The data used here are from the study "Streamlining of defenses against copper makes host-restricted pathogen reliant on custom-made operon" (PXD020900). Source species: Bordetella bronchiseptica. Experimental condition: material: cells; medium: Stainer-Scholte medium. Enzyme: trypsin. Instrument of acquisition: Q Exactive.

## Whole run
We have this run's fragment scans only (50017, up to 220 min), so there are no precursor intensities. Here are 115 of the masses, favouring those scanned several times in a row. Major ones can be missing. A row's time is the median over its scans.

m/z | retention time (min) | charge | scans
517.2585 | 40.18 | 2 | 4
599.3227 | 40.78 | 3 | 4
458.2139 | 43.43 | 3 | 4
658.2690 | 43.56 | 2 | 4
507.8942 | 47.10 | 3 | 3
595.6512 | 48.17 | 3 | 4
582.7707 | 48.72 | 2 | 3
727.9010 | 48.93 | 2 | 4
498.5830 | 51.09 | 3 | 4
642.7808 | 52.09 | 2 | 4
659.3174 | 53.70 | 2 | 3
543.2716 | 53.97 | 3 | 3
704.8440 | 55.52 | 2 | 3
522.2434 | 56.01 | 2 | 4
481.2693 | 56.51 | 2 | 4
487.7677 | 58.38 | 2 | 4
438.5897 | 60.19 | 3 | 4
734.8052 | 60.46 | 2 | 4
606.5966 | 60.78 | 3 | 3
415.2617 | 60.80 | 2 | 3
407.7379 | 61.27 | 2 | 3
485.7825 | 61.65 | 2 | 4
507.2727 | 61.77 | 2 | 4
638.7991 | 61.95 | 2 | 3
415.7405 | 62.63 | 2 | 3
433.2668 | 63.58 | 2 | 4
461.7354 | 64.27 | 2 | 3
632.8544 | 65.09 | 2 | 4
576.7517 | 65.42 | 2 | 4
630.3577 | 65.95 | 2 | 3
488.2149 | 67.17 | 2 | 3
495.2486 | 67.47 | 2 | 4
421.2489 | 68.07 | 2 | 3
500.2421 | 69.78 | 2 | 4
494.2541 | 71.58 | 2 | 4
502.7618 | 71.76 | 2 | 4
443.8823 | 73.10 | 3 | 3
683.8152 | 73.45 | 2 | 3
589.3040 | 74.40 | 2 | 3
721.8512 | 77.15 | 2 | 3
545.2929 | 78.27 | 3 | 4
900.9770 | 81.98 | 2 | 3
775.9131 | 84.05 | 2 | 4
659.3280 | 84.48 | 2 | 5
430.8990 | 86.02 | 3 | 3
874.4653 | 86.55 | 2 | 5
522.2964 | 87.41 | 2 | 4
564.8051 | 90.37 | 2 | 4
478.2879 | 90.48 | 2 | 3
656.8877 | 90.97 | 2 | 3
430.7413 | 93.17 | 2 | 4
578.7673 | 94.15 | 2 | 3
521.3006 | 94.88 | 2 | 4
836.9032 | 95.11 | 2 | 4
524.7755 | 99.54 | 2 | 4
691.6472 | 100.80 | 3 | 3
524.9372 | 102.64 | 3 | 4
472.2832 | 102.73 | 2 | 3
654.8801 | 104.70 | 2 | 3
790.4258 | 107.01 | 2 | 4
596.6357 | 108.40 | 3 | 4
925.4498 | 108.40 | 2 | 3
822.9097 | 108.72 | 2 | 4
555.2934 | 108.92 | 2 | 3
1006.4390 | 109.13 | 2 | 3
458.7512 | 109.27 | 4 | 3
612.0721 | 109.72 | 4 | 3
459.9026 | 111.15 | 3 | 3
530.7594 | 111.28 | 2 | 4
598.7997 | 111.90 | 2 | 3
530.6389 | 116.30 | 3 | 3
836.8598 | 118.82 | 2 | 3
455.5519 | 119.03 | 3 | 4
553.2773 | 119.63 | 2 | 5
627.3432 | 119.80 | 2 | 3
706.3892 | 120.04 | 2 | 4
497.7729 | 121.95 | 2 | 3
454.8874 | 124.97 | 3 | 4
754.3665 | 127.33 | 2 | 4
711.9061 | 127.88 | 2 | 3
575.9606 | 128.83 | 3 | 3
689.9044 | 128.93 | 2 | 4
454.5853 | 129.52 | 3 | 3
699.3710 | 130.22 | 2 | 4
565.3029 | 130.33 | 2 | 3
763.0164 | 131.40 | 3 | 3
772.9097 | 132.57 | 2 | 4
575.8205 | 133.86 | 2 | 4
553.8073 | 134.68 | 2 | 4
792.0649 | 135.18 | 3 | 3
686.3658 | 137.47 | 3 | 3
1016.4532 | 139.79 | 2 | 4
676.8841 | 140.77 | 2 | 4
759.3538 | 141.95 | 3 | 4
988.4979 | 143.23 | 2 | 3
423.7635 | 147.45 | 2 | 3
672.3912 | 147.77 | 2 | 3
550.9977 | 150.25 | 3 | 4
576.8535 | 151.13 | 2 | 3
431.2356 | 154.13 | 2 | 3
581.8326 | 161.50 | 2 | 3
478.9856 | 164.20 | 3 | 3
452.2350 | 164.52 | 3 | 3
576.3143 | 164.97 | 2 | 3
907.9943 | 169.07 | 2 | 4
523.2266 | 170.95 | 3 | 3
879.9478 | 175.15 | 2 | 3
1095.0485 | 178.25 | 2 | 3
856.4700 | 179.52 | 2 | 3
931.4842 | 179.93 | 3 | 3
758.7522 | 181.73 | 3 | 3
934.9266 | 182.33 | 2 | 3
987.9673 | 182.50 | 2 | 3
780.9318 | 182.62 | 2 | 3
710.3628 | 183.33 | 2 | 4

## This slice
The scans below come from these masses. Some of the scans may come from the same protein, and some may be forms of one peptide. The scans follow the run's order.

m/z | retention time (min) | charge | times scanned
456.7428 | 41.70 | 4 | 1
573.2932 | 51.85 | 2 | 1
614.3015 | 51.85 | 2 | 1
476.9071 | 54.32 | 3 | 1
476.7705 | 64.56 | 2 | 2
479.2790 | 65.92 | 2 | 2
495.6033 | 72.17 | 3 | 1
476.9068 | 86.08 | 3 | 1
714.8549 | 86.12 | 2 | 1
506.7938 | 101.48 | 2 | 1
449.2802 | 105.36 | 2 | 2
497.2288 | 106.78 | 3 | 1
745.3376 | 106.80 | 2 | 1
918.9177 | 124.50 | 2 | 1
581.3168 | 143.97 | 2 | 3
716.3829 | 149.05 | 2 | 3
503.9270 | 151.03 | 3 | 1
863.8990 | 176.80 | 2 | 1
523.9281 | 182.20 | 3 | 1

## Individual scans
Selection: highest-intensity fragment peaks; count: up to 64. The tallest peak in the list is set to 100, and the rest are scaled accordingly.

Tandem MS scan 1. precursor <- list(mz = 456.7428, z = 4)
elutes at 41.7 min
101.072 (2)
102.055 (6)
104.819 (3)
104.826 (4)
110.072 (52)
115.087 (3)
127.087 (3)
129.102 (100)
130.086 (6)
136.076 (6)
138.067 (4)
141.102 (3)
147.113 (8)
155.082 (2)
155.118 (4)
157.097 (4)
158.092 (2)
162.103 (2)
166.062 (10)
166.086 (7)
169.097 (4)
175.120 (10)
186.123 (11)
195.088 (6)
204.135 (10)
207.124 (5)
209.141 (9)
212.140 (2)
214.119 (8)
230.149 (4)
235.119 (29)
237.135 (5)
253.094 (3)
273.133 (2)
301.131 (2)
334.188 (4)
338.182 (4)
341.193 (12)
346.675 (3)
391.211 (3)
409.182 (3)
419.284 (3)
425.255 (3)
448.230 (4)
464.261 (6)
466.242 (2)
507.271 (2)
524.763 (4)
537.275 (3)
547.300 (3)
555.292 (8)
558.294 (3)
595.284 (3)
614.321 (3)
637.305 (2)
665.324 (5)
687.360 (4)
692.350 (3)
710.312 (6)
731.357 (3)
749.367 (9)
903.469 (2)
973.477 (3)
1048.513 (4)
Matched peaks: no ion series assigned
Best hit: not identified

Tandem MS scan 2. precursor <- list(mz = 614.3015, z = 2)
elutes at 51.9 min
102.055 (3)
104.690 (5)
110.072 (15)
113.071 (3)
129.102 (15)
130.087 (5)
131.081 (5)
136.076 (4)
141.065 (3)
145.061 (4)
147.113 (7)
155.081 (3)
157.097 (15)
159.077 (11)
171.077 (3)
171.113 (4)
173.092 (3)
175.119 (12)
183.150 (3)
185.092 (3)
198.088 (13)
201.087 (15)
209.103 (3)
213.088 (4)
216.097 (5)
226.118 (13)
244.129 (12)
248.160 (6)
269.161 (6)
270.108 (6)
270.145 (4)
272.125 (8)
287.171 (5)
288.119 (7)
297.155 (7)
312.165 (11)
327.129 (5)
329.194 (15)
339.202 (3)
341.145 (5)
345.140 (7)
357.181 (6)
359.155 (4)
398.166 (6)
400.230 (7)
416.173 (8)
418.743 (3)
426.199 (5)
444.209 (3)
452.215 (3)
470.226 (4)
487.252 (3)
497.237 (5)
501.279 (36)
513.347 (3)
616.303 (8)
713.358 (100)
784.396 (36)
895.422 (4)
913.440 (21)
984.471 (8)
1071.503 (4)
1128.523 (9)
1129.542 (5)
Matched peaks: 102.055 = immonium E, 129.102 = a2, 131.081 = internal SA-CO, 141.065 = internal SA-H2O, 145.061 = internal GS, 155.081 = internal PG, 157.097 = b2, 159.077 = internal SA, 173.092 = internal TA, 175.119 = y1, 185.092 = internal PD-CO, 198.088 = internal GSA-H2O, 201.087 = internal AE, 213.088 = internal PD, 216.097 = internal GSA, 226.118 = b3-H2O, 244.129 = b3, 270.108 = internal SAE-H2O, 270.145 = internal TAP, 272.125 = internal AEA, 288.119 = internal SAE, 297.155 = b4-H2O, 312.165 = y3-NH3, 329.194 = y3, 345.140 = internal GSAE, 357.181 = y7^2, 359.155 = internal SAEA, 400.230 = y4, 426.199 = b5-H2O, 444.209 = b5, 497.237 = b6-H2O, 501.279 = y5, 616.303 = y6, 713.358 = y7, 784.396 = y8, 895.422 = y9-H2O, 913.440 = y9, 984.471 = y10, 1071.503 = y11, 1128.523 = y12
Best hit: VGSAEAPDTAPGR, 99%
Protein: Oligopeptide transporter, OPT family (L490_3442, A0ABR4RJ00)

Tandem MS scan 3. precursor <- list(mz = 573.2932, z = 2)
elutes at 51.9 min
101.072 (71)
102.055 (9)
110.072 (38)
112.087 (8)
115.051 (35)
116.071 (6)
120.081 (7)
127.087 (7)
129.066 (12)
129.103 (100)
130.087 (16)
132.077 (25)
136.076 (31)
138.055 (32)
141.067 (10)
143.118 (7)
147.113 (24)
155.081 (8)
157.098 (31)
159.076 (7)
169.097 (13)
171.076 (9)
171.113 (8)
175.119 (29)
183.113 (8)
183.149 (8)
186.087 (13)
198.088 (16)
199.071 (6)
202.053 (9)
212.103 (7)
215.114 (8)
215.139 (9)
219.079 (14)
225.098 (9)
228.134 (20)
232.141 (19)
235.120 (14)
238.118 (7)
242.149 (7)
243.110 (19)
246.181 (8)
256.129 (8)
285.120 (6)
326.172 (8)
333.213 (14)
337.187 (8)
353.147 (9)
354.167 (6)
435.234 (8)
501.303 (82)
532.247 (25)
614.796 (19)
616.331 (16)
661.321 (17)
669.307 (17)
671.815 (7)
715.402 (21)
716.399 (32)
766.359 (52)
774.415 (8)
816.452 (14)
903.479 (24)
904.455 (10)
Matched peaks: 101.072 = immonium Q, 115.051 = b2, 129.103 = y1-H2O, 130.087 = y1-NH3, 147.113 = y1, 215.114 = a3, 225.098 = b3-H2O, 238.118 = internal PAS-H2O, 243.110 = b3, 246.181 = y2, 256.129 = internal PAS, 333.213 = y3, 501.303 = y5, 616.331 = y6, 715.402 = y7, 816.452 = y8, 903.479 = y9
Best hit: GGQSTVDPASVK, 99%
Protein: TRAP transporter, DctM-like membrane protein (L490_1944, A0ABR4RDY5)

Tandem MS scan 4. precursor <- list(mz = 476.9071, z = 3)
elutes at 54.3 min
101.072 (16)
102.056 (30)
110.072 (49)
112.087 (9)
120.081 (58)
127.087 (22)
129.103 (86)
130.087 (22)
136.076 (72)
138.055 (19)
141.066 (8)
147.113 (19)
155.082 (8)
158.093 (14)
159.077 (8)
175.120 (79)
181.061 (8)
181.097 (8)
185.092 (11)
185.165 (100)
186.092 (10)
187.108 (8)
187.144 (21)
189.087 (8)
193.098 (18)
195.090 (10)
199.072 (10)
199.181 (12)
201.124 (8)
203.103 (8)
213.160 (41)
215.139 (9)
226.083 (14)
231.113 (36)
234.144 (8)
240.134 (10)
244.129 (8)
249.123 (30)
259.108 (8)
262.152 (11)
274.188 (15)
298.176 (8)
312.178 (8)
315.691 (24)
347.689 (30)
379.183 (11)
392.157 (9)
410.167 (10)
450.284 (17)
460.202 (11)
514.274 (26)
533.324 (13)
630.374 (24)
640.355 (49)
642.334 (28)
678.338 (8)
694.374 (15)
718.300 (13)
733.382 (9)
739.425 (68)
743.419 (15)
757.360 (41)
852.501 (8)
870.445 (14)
Matched peaks: 101.072 = immonium Q, 102.056 = a1, 110.072 = immonium H, 112.087 = immonium R-NH3, 136.076 = immonium Y, 158.093 = y1-NH3, 159.077 = a2, 175.120 = y1, 743.419 = y8
Best hit: EGYAAGHAQGLAAGR, 55% or something else, 45%
Protein: Flagellar assembly protein FliH (fliH, A0ABR4RF57), if the peptide is right

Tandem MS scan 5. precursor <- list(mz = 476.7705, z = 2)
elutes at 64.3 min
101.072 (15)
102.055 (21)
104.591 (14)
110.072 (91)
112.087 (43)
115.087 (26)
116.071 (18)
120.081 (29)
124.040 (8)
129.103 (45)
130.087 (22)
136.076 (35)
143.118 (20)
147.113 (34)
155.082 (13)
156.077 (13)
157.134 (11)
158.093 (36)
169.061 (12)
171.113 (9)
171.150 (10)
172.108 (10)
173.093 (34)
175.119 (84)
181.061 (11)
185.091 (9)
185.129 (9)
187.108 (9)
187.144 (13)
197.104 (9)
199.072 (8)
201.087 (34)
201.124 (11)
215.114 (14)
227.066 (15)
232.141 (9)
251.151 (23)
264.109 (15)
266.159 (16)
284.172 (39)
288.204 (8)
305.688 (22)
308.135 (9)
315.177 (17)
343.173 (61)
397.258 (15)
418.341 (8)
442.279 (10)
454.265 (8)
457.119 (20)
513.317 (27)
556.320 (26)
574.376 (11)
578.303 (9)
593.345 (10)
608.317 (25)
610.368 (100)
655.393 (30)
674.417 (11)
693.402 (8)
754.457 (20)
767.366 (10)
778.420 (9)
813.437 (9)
Matched peaks: no ion series assigned
Best hit: no confident match

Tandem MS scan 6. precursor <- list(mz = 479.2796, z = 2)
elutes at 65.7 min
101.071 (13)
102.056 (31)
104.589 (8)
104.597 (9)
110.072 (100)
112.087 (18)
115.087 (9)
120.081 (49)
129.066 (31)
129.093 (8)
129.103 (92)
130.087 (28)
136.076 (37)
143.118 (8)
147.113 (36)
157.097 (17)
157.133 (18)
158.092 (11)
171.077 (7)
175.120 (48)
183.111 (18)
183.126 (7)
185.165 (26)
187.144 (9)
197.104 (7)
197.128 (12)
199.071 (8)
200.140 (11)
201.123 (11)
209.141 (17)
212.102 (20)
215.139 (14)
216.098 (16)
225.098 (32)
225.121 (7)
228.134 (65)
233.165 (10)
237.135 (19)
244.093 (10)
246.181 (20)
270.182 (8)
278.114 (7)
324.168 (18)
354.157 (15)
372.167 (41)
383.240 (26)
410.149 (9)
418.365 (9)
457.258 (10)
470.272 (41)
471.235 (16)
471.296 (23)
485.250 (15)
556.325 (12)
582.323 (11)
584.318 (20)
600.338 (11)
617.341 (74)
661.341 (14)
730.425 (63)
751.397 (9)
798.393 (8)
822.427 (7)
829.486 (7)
Matched peaks: 101.071 = a2, 110.072 = immonium H, 120.081 = immonium F, 129.066 = b2, 129.103 = y1-H2O, 130.087 = y1-NH3, 147.113 = y1, 157.097 = internal GV, 197.104 = internal SH-CO, 200.140 = a3, 209.141 = internal HV-CO, 225.098 = internal SH, 228.134 = b3, 237.135 = internal HV, 246.181 = y2, 270.182 = internal GVL, 324.168 = internal SHV, 354.157 = internal FSH-H2O, 372.167 = internal FSH, 383.240 = y3, 470.272 = y4, 471.235 = internal FSHV, 485.250 = internal LFSH, 617.341 = y5, 730.425 = y6, 829.486 = y7
Best hit: AGVLFSHVK, 99%
Protein: Oxygen-dependent coproporphyrinogen-III oxidase (hemF, Q7WL80)

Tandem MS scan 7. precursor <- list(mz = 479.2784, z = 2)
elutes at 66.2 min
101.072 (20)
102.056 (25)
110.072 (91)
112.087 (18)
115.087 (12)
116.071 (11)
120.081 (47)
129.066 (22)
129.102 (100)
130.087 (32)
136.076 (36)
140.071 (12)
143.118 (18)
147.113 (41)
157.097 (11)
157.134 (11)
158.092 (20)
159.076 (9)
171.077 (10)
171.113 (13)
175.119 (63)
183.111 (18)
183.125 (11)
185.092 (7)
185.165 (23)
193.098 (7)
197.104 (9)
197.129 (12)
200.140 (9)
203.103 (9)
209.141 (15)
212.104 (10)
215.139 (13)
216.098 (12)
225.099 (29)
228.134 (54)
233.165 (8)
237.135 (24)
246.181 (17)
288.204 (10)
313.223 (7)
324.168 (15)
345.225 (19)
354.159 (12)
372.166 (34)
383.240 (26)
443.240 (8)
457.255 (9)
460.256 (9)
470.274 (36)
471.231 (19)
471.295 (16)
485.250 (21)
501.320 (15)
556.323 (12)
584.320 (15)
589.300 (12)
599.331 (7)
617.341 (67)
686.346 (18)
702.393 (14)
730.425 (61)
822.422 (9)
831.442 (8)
The same precursor as scan 6. The peaks in common include scan 6's b2, b3, y1, y2, y3, y4, y5 and y6.
Matched peaks: 101.072 = a2, 110.072 = immonium H, 120.081 = immonium F, 129.066 = b2, 129.102 = y1-H2O, 130.087 = y1-NH3, 147.113 = y1, 200.140 = a3, 228.134 = b3, 246.181 = y2, 324.168 = internal SHV, 354.159 = internal FSH-H2O, 372.166 = internal FSH, 383.240 = y3, 470.274 = y4, 485.250 = internal LFSH, 599.331 = y5-H2O, 617.341 = y5, 730.425 = y6
Best hit: AGVLFSHVK, 99%
Protein: Oxygen-dependent coproporphyrinogen-III oxidase (hemF, Q7WL80)

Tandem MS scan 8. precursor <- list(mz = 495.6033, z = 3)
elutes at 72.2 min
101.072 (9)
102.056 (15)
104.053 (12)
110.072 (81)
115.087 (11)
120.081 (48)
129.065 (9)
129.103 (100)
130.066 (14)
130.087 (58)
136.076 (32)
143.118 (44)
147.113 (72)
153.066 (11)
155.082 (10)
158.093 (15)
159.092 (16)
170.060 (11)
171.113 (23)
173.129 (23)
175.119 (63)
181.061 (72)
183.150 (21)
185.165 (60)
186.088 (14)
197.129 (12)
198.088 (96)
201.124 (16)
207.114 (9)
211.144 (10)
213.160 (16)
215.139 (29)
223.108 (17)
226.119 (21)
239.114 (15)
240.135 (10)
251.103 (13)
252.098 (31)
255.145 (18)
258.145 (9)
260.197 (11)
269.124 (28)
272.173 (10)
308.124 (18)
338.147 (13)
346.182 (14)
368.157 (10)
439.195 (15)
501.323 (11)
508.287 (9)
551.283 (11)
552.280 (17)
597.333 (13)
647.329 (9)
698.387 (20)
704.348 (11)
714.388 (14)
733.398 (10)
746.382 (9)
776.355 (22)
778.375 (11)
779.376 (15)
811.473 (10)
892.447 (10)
Matched peaks: 101.072 = immonium Q, 158.093 = a2, 175.119 = y1, 186.088 = b2, 239.114 = b3-H2O, 501.323 = y4, 698.387 = b8, 714.388 = y14^2
Best hit: GQAVGATLGNDVNLR, 25% or something else, 75%
Protein: FAH family protein (L490_0046, A0ABR4RBV2), if the peptide is right

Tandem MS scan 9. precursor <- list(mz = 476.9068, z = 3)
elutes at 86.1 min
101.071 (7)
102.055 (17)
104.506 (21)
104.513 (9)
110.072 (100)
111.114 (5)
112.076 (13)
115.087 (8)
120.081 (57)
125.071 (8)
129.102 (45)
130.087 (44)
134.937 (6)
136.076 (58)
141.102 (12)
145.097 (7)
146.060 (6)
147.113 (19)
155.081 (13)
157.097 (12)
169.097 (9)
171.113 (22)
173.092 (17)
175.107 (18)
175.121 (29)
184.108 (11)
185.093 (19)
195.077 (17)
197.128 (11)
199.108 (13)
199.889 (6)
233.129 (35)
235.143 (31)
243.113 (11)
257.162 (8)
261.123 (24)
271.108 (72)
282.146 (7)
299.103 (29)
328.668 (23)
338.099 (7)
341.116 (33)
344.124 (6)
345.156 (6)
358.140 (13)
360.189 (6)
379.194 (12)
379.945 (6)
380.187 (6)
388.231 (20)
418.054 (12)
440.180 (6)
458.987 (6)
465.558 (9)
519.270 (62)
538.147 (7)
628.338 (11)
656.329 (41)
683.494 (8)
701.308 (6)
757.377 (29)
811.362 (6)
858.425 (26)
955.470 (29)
Matched peaks: 110.072 = immonium H, 136.076 = immonium Y, 175.121 = y1, 184.108 = a2, 195.077 = b2-NH3, 257.162 = y2-NH3, 328.668 = y5^2, 345.156 = internal MNV, 358.140 = b3-NH3, 360.189 = internal PYV, 379.194 = y6^2, 388.231 = y3, 519.270 = y4, 656.329 = y5, 757.377 = y6, 858.425 = y7, 955.470 = y8
Best hit: NPYVPTTHMNVR, 99%
Protein: Oxygen-dependent coproporphyrinogen-III oxidase (hemF, Q7WL80)

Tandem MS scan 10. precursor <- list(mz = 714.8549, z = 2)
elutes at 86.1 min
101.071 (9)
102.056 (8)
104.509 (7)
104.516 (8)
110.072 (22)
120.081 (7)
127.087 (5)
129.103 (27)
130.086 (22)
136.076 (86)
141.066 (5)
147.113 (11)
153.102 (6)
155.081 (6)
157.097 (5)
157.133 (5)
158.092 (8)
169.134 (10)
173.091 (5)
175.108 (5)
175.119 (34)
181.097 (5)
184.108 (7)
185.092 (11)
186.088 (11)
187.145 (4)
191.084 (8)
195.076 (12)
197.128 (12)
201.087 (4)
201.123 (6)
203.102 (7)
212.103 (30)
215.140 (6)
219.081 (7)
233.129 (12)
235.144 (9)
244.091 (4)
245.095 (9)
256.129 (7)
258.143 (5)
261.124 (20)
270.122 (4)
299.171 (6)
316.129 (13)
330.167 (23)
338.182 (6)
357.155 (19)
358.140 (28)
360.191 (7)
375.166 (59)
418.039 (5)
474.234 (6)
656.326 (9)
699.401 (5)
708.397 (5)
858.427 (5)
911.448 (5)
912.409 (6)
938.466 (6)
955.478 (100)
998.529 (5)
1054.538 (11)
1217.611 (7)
The same neutral mass as scan 9, at another charge and at about the same time. The peaks in common include that scan's y1, y5, y7 and y8.
Matched peaks: 110.072 = immonium H, 136.076 = immonium Y, 158.092 = y1-NH3, 169.134 = internal VP-CO, 175.108 = internal TT-CO, 175.119 = y1, 184.108 = a2, 185.092 = internal TT-H2O, 195.076 = b2-NH3, 197.128 = internal VP, 203.102 = internal TT, 212.103 = b2, 233.129 = internal PY-CO, 261.124 = internal PY, 357.155 = b3-H2O, 358.140 = b3-NH3, 360.191 = internal PYV, 375.166 = b3, 474.234 = b4, 656.326 = y5, 858.427 = y7, 955.478 = y8, 1054.538 = y9, 1217.611 = y10
Best hit: NPYVPTTHMNVR, 99%
Protein: Oxygen-dependent coproporphyrinogen-III oxidase (hemF, Q7WL80)

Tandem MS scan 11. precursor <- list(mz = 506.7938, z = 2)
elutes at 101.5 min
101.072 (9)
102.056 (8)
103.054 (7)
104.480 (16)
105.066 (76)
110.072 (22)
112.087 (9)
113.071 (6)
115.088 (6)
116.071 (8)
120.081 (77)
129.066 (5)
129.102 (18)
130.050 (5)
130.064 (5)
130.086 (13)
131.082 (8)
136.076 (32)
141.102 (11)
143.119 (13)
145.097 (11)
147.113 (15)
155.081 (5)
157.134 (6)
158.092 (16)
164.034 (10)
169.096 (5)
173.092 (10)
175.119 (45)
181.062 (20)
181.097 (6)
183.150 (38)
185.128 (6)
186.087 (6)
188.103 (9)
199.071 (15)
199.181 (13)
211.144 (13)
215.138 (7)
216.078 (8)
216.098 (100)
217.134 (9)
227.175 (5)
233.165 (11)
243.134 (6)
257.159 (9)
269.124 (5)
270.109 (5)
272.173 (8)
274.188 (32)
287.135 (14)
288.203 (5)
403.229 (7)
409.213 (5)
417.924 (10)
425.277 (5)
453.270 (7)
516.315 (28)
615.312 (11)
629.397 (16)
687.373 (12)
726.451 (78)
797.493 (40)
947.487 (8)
Matched peaks: 101.072 = immonium Q, 102.056 = immonium E, 112.087 = immonium R-NH3, 158.092 = y1-NH3, 175.119 = y1, 188.103 = a2, 199.071 = b2-NH3, 216.098 = b2, 257.159 = y2-NH3, 269.124 = b3-H2O, 270.109 = b3-NH3, 274.188 = y2, 287.135 = b3, 403.229 = y3, 453.270 = internal PILE, 516.315 = y4, 629.397 = y5, 726.451 = y6, 797.493 = y7
Best hit: SQAPILEVR, 99%
Protein: ABC transporter, ATP-binding protein (L490_3572, A0ABR4RLX4)

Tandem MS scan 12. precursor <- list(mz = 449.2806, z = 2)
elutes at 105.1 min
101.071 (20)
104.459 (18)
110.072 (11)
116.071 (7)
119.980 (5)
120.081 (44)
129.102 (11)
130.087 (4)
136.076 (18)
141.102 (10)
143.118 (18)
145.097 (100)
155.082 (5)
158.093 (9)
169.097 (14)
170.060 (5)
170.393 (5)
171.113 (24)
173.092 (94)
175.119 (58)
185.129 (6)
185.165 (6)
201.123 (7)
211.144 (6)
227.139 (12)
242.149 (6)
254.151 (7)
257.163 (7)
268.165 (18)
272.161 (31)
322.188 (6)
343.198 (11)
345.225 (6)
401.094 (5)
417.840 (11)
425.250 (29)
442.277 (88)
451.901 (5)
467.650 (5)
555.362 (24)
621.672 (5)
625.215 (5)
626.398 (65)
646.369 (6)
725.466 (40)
Matched peaks: 141.102 = internal PA-CO, 143.118 = internal AV-CO, 145.097 = a2, 155.082 = b2-H2O, 158.093 = y1-NH3, 169.097 = internal PA, 171.113 = internal AV, 173.092 = b2, 175.119 = y1, 185.129 = internal AI, 211.144 = internal IP, 242.149 = internal AVA, 254.151 = b3-H2O, 257.163 = y2-NH3, 268.165 = internal PAV, 272.161 = b3, 343.198 = b4, 345.225 = y3, 425.250 = y4-NH3, 442.277 = y4, 555.362 = y5, 626.398 = y6, 725.466 = y7
Best hit: TAVAIPAVR, 99%
Protein: Oxygen-dependent coproporphyrinogen-III oxidase (hemF, Q7WL80)

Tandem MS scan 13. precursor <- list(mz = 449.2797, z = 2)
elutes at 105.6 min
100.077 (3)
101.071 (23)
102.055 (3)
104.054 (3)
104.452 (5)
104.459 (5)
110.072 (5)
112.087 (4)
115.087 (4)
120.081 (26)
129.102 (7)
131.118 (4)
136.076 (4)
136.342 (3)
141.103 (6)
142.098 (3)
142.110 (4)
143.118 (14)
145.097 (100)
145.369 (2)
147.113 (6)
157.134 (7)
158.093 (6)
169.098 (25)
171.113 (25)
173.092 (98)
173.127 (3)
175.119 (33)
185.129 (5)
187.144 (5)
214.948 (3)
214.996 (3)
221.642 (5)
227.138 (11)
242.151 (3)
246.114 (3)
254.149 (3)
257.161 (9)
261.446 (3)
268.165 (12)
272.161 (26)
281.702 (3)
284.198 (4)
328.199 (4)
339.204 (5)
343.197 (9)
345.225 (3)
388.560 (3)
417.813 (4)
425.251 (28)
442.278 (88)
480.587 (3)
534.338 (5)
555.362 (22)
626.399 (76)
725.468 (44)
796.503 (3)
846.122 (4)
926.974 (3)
The same precursor as scan 12. Shared peaks include that scan's b3, b4, y1, y3, y4, y5, y6 and y7.
Matched peaks: 112.087 = immonium R-NH3, 141.103 = internal PA-CO, 143.118 = internal AV-CO, 145.097 = a2, 157.134 = internal AI-CO, 158.093 = y1-NH3, 169.098 = internal PA, 171.113 = internal AV, 173.092 = b2, 175.119 = y1, 185.129 = internal AI, 221.642 = y4^2, 242.151 = internal AVA, 254.149 = b3-H2O, 257.161 = y2-NH3, 268.165 = internal PAV, 272.161 = b3, 284.198 = internal VAI, 328.199 = y3-NH3, 343.197 = b4, 345.225 = y3, 425.251 = y4-NH3, 442.278 = y4, 555.362 = y5, 626.399 = y6, 725.468 = y7, 796.503 = y8
Best hit: TAVAIPAVR, 99%
Protein: Oxygen-dependent coproporphyrinogen-III oxidase (hemF, Q7WL80)

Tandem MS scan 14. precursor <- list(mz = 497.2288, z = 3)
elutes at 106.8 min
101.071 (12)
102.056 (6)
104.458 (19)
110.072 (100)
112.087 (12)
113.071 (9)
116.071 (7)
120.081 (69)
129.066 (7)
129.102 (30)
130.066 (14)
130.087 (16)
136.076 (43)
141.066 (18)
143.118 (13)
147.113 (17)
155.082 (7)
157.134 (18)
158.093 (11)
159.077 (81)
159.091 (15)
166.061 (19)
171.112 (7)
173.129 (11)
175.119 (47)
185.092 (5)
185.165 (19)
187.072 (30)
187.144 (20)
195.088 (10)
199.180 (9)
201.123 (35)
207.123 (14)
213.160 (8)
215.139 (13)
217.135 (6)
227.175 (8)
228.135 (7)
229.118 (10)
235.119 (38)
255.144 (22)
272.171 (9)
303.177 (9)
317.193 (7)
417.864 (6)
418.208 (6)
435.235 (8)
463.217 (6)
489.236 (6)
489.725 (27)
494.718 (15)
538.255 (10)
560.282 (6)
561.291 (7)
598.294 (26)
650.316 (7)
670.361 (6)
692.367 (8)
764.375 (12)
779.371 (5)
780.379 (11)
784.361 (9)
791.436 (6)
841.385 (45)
Matched peaks: 101.071 = internal GA-CO, 110.072 = immonium H, 112.087 = immonium R-NH3, 129.066 = internal GA, 136.076 = immonium Y, 158.093 = y1-NH3, 159.077 = a2, 175.119 = y1, 187.072 = b2, 195.088 = internal HG, 201.123 = internal LD-CO, 207.123 = internal PH-CO, 229.118 = internal LD, 235.119 = internal PH, 255.144 = y2-NH3, 272.171 = y2, 418.208 = y3-NH3, 435.235 = y3, 489.725 = y8^2, 538.255 = y9^2, 598.294 = y4, 784.361 = y6, 841.385 = y7
Best hit: DALDPHGADYYPR, 99%
Protein: Oxygen-dependent coproporphyrinogen-III oxidase (hemF, Q7WL80)

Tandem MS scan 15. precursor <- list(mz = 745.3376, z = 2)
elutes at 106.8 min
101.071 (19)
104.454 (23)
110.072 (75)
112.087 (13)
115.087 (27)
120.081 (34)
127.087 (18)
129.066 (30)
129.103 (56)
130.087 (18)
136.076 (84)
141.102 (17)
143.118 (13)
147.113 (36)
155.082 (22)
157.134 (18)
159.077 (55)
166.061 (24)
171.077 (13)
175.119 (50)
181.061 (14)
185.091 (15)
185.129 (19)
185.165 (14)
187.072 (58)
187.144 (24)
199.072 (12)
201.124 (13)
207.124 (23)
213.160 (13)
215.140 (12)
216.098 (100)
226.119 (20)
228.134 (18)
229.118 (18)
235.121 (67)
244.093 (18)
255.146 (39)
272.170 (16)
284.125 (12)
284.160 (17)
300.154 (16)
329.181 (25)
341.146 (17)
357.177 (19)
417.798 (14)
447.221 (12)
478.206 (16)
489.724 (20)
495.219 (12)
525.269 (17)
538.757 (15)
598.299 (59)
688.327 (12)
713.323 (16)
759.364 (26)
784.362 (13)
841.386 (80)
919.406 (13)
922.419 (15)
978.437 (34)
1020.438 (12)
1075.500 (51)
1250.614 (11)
Same neutral mass as scan 14, at another charge and at about the same time. Recurring here: scan 14's b2, y1, y2, y4, y6, y7 and y8^2.
Matched peaks: 110.072 = immonium H, 112.087 = immonium R-NH3, 136.076 = immonium Y, 159.077 = a2, 175.119 = y1, 187.072 = b2, 244.093 = internal GAD, 255.146 = y2-NH3, 272.170 = y2, 300.154 = b3, 478.206 = internal PHGAD, 489.724 = y8^2, 598.299 = y4, 713.323 = y5, 784.362 = y6, 841.386 = y7, 978.437 = y8, 1075.500 = y9
Best hit: DALDPHGADYYPR, 99%
Protein: Oxygen-dependent coproporphyrinogen-III oxidase (hemF, Q7WL80)

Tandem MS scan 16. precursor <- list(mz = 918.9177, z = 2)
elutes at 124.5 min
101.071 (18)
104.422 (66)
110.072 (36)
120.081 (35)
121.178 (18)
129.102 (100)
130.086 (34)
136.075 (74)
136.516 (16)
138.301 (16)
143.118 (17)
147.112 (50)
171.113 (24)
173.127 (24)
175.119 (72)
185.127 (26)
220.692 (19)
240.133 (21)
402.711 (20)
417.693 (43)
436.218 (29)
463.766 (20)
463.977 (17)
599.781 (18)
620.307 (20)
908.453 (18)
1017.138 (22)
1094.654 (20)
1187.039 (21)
Matched peaks: no ion series assigned
Best hit: unknown

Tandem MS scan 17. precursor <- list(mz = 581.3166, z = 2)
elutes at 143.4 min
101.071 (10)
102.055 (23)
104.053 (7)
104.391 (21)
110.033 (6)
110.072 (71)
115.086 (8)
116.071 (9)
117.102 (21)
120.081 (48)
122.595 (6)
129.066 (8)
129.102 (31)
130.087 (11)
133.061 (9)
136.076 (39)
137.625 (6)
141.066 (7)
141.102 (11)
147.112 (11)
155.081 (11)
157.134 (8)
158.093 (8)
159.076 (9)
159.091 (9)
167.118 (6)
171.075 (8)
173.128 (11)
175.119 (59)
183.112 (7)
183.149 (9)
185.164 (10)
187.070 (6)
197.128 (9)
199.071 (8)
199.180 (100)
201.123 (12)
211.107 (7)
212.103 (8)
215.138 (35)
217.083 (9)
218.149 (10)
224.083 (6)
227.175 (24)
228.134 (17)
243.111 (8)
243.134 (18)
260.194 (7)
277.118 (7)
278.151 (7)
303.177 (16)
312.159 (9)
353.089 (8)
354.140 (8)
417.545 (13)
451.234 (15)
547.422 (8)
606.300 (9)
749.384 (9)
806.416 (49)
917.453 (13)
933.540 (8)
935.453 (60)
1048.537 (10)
Matched peaks: 101.071 = immonium Q, 102.055 = immonium E, 120.081 = immonium F, 158.093 = y1-NH3, 175.119 = y1, 199.180 = a2, 227.175 = b2, 243.111 = internal GGQ, 451.234 = y3, 749.384 = y6, 806.416 = y7, 917.453 = y8-H2O, 935.453 = y8, 1048.537 = y9
Best hit: LLEGGQLFER, 99%
Protein: Oxygen-dependent coproporphyrinogen-III oxidase (hemF, Q7WL80)

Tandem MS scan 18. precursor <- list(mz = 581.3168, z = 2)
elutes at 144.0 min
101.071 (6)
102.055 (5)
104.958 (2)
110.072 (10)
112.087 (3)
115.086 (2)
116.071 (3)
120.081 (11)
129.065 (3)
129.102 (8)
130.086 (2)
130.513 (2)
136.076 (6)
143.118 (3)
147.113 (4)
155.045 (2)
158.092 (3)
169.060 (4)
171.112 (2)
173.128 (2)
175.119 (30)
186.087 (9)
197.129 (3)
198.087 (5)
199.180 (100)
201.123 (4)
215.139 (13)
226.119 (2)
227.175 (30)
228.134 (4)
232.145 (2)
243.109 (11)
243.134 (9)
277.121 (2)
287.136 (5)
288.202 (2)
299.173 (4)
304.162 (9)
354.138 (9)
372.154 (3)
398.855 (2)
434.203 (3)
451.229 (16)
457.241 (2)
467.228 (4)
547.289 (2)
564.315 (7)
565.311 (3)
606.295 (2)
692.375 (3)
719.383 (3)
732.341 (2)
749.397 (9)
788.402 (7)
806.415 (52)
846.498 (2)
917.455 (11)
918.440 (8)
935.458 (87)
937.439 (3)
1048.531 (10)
The same precursor as scan 17. The peaks in common include that scan's b2, y1, y3, y6, y7, y8 and y9.
Matched peaks: 101.071 = immonium Q, 102.055 = immonium E, 112.087 = immonium R-NH3, 120.081 = immonium F, 158.092 = y1-NH3, 175.119 = y1, 186.087 = internal GQ, 199.180 = a2, 215.139 = internal LE-CO, 227.175 = b2, 243.109 = internal GGQ, 243.134 = internal LE, 287.136 = y2-NH3, 299.173 = internal GQL, 304.162 = y2, 372.154 = internal EGGQ, 434.203 = y3-NH3, 451.229 = y3, 547.289 = y4-NH3, 564.315 = y4, 692.375 = y5, 749.397 = y6, 788.402 = y7-H2O, 806.415 = y7, 917.455 = y8-H2O, 918.440 = y8-NH3, 935.458 = y8, 1048.531 = y9
Best hit: LLEGGQLFER, 99%
Protein: Oxygen-dependent coproporphyrinogen-III oxidase (hemF, Q7WL80)

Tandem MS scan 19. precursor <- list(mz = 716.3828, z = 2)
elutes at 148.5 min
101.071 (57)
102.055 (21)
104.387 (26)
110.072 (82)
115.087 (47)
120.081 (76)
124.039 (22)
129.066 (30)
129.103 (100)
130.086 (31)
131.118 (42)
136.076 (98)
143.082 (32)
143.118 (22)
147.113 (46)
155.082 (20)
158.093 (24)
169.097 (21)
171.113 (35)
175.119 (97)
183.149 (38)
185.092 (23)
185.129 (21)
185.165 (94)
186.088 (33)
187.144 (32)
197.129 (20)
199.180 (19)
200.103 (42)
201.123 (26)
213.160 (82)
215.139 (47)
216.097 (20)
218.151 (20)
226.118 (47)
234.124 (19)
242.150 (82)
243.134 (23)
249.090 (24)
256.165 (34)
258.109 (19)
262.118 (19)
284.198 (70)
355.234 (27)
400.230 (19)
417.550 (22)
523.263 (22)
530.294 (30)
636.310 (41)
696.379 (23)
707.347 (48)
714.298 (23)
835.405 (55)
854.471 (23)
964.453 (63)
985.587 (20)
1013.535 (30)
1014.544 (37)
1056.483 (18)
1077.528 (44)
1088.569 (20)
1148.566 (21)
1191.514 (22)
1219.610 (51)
Matched peaks: 101.071 = immonium Q, 102.055 = immonium E, 120.081 = immonium F, 158.093 = y1-NH3, 175.119 = y1, 185.165 = a2, 186.088 = internal AGG, 213.160 = b2, 242.150 = internal VAA, 256.165 = internal AAL, 258.109 = internal GEA, 284.198 = b3, 355.234 = b4, 636.310 = y6, 707.347 = y7, 835.405 = y8, 964.453 = y9, 1077.528 = y10, 1148.566 = y11, 1219.610 = y12
Best hit: IVAALEQAGGEAFR, 99%
Protein: Oxygen-dependent coproporphyrinogen-III oxidase (hemF, Q7WL80)

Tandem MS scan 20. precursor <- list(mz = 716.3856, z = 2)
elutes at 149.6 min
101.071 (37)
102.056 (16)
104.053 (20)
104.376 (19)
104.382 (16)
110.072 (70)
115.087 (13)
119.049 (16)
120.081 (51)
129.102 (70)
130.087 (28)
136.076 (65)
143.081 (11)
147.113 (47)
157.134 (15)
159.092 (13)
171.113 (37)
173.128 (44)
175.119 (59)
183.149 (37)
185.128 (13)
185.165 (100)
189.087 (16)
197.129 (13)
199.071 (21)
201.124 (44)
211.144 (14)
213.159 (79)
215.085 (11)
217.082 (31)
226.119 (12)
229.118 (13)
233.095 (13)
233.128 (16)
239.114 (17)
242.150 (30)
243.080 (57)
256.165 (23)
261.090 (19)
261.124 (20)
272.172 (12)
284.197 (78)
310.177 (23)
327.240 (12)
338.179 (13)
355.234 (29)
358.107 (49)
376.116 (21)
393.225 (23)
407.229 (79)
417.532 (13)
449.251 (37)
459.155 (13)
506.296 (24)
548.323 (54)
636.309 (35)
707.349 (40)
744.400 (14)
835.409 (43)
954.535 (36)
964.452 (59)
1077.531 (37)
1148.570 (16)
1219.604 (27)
Same precursor as scan 19. The peaks in common include scan 19's y1, y6, y7, y8, y9, y10, y11 and y12.
Matched peaks: 101.071 = immonium Q, 102.056 = immonium E, 120.081 = immonium F, 175.119 = y1, 185.165 = a2, 213.159 = b2, 242.150 = internal VAA, 256.165 = internal AAL, 284.197 = b3, 327.240 = a4, 355.234 = b4, 393.225 = y3, 636.309 = y6, 707.349 = y7, 835.409 = y8, 964.452 = y9, 1077.531 = y10, 1148.570 = y11, 1219.604 = y12
Best hit: IVAALEQAGGEAFR, 99%
Protein: Oxygen-dependent coproporphyrinogen-III oxidase (hemF, Q7WL80)

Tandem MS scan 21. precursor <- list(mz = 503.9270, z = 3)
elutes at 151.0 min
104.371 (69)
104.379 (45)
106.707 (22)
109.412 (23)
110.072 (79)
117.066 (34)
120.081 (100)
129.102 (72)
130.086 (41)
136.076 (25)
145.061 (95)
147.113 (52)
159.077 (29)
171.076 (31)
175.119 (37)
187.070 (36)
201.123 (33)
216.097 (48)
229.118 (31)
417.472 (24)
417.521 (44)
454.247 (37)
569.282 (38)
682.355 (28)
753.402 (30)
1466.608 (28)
Matched peaks: 110.072 = immonium H, 117.066 = a2, 145.061 = b2, 175.119 = y1, 216.097 = b3, 454.247 = y4, 569.282 = y5, 682.355 = y6, 753.402 = y7
Best hit: SGAADIELALDAAHR, 99%
Protein: Acetaldehyde dehydrogenase 2 (acoD, A0ABR4REY3)

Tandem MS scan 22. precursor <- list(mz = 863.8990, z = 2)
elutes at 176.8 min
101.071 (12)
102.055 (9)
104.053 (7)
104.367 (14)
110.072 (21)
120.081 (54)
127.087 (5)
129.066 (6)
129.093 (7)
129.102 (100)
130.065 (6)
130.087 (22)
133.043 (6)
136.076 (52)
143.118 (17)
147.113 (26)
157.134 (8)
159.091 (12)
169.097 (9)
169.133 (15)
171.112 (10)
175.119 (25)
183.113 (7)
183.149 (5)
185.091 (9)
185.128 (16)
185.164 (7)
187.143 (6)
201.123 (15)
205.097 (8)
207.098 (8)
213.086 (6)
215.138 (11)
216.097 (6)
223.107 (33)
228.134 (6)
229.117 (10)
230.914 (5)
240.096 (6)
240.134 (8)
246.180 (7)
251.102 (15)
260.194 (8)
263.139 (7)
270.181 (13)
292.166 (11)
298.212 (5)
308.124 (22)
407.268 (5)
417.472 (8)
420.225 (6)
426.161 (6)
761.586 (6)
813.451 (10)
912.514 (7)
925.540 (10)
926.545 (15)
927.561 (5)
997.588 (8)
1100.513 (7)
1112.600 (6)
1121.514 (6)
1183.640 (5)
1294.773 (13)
Matched peaks: 101.071 = immonium Q, 102.055 = immonium E, 120.081 = immonium F, 129.102 = y1-H2O, 130.087 = y1-NH3, 133.043 = immonium C(cam), 136.076 = immonium Y, 147.113 = y1, 159.091 = immonium W, 260.194 = y2, 292.166 = b2, 407.268 = y3, 420.225 = b3, 1121.514 = y8
Best hit: YKQWC[Carbamidomethyl]DEYFFLK, 99%
Protein: Oxygen-dependent coproporphyrinogen-III oxidase (hemF, Q7WL80)

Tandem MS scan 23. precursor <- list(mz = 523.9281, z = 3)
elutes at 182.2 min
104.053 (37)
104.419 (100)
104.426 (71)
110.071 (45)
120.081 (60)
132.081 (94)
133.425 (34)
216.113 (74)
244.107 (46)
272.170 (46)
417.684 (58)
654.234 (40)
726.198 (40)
Matched peaks: 104.053 = immonium M, 110.071 = immonium H, 216.113 = a2, 244.107 = b2, 272.170 = y2
Best hit: GWEAMGVSMVLHPR, 30% or something else, 70%
Protein: Oxygen-dependent coproporphyrinogen-III oxidase (hemF, Q7WL80), if the peptide is right

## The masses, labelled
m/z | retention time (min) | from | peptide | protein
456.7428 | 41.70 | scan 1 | no label | -
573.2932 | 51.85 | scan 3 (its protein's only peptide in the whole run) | GGQSTVDPASVK | TRAP transporter, DctM-like membrane protein (A0ABR4RDY5) (rests on one peptide)
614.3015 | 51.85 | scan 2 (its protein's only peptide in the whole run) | VGSAEAPDTAPGR | Oligopeptide transporter, OPT family (A0ABR4RJ00) (rests on one peptide)
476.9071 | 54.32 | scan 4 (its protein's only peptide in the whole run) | EGYAAGHAQGLAAGR (uncertain) | fliH, if the peptide is right (rests on one peptide)
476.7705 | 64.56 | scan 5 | no label | -
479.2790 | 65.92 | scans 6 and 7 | AGVLFSHVK | hemF
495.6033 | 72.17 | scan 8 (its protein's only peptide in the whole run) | GQAVGATLGNDVNLR (only a guess) | FAH family protein (A0ABR4RBV2), if the peptide is right (rests on one peptide)
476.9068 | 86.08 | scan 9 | NPYVPTTHMNVR | hemF
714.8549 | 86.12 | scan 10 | NPYVPTTHMNVR | hemF
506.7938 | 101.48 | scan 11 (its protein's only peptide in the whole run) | SQAPILEVR | ABC transporter, ATP-binding protein (A0ABR4RLX4) (rests on one peptide)
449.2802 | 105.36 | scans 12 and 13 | TAVAIPAVR | hemF
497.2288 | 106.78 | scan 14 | DALDPHGADYYPR | hemF
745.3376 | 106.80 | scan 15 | DALDPHGADYYPR | hemF
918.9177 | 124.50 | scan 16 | no label | -
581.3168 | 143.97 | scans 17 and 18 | LLEGGQLFER | hemF
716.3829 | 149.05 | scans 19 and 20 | IVAALEQAGGEAFR | hemF
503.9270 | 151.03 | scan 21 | SGAADIELALDAAHR | acoD
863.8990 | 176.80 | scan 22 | YKQWC[Carbamidomethyl]DEYFFLK | hemF
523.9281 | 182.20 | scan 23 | GWEAMGVSMVLHPR (only a guess) | hemF, if the peptide is right

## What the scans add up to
- Scans 6, 7, 9, 10, 12, 13, 14, 15, 17, 18, 19, 20 and 22: 7 peptides of Oxygen-dependent coproporphyrinogen-III oxidase (hemF, Q7WL80). These scans cover residues 2-10, 20-33, 49-67, 100-111 and 154-178 of its 303 residues. Scan 23 may belong here too.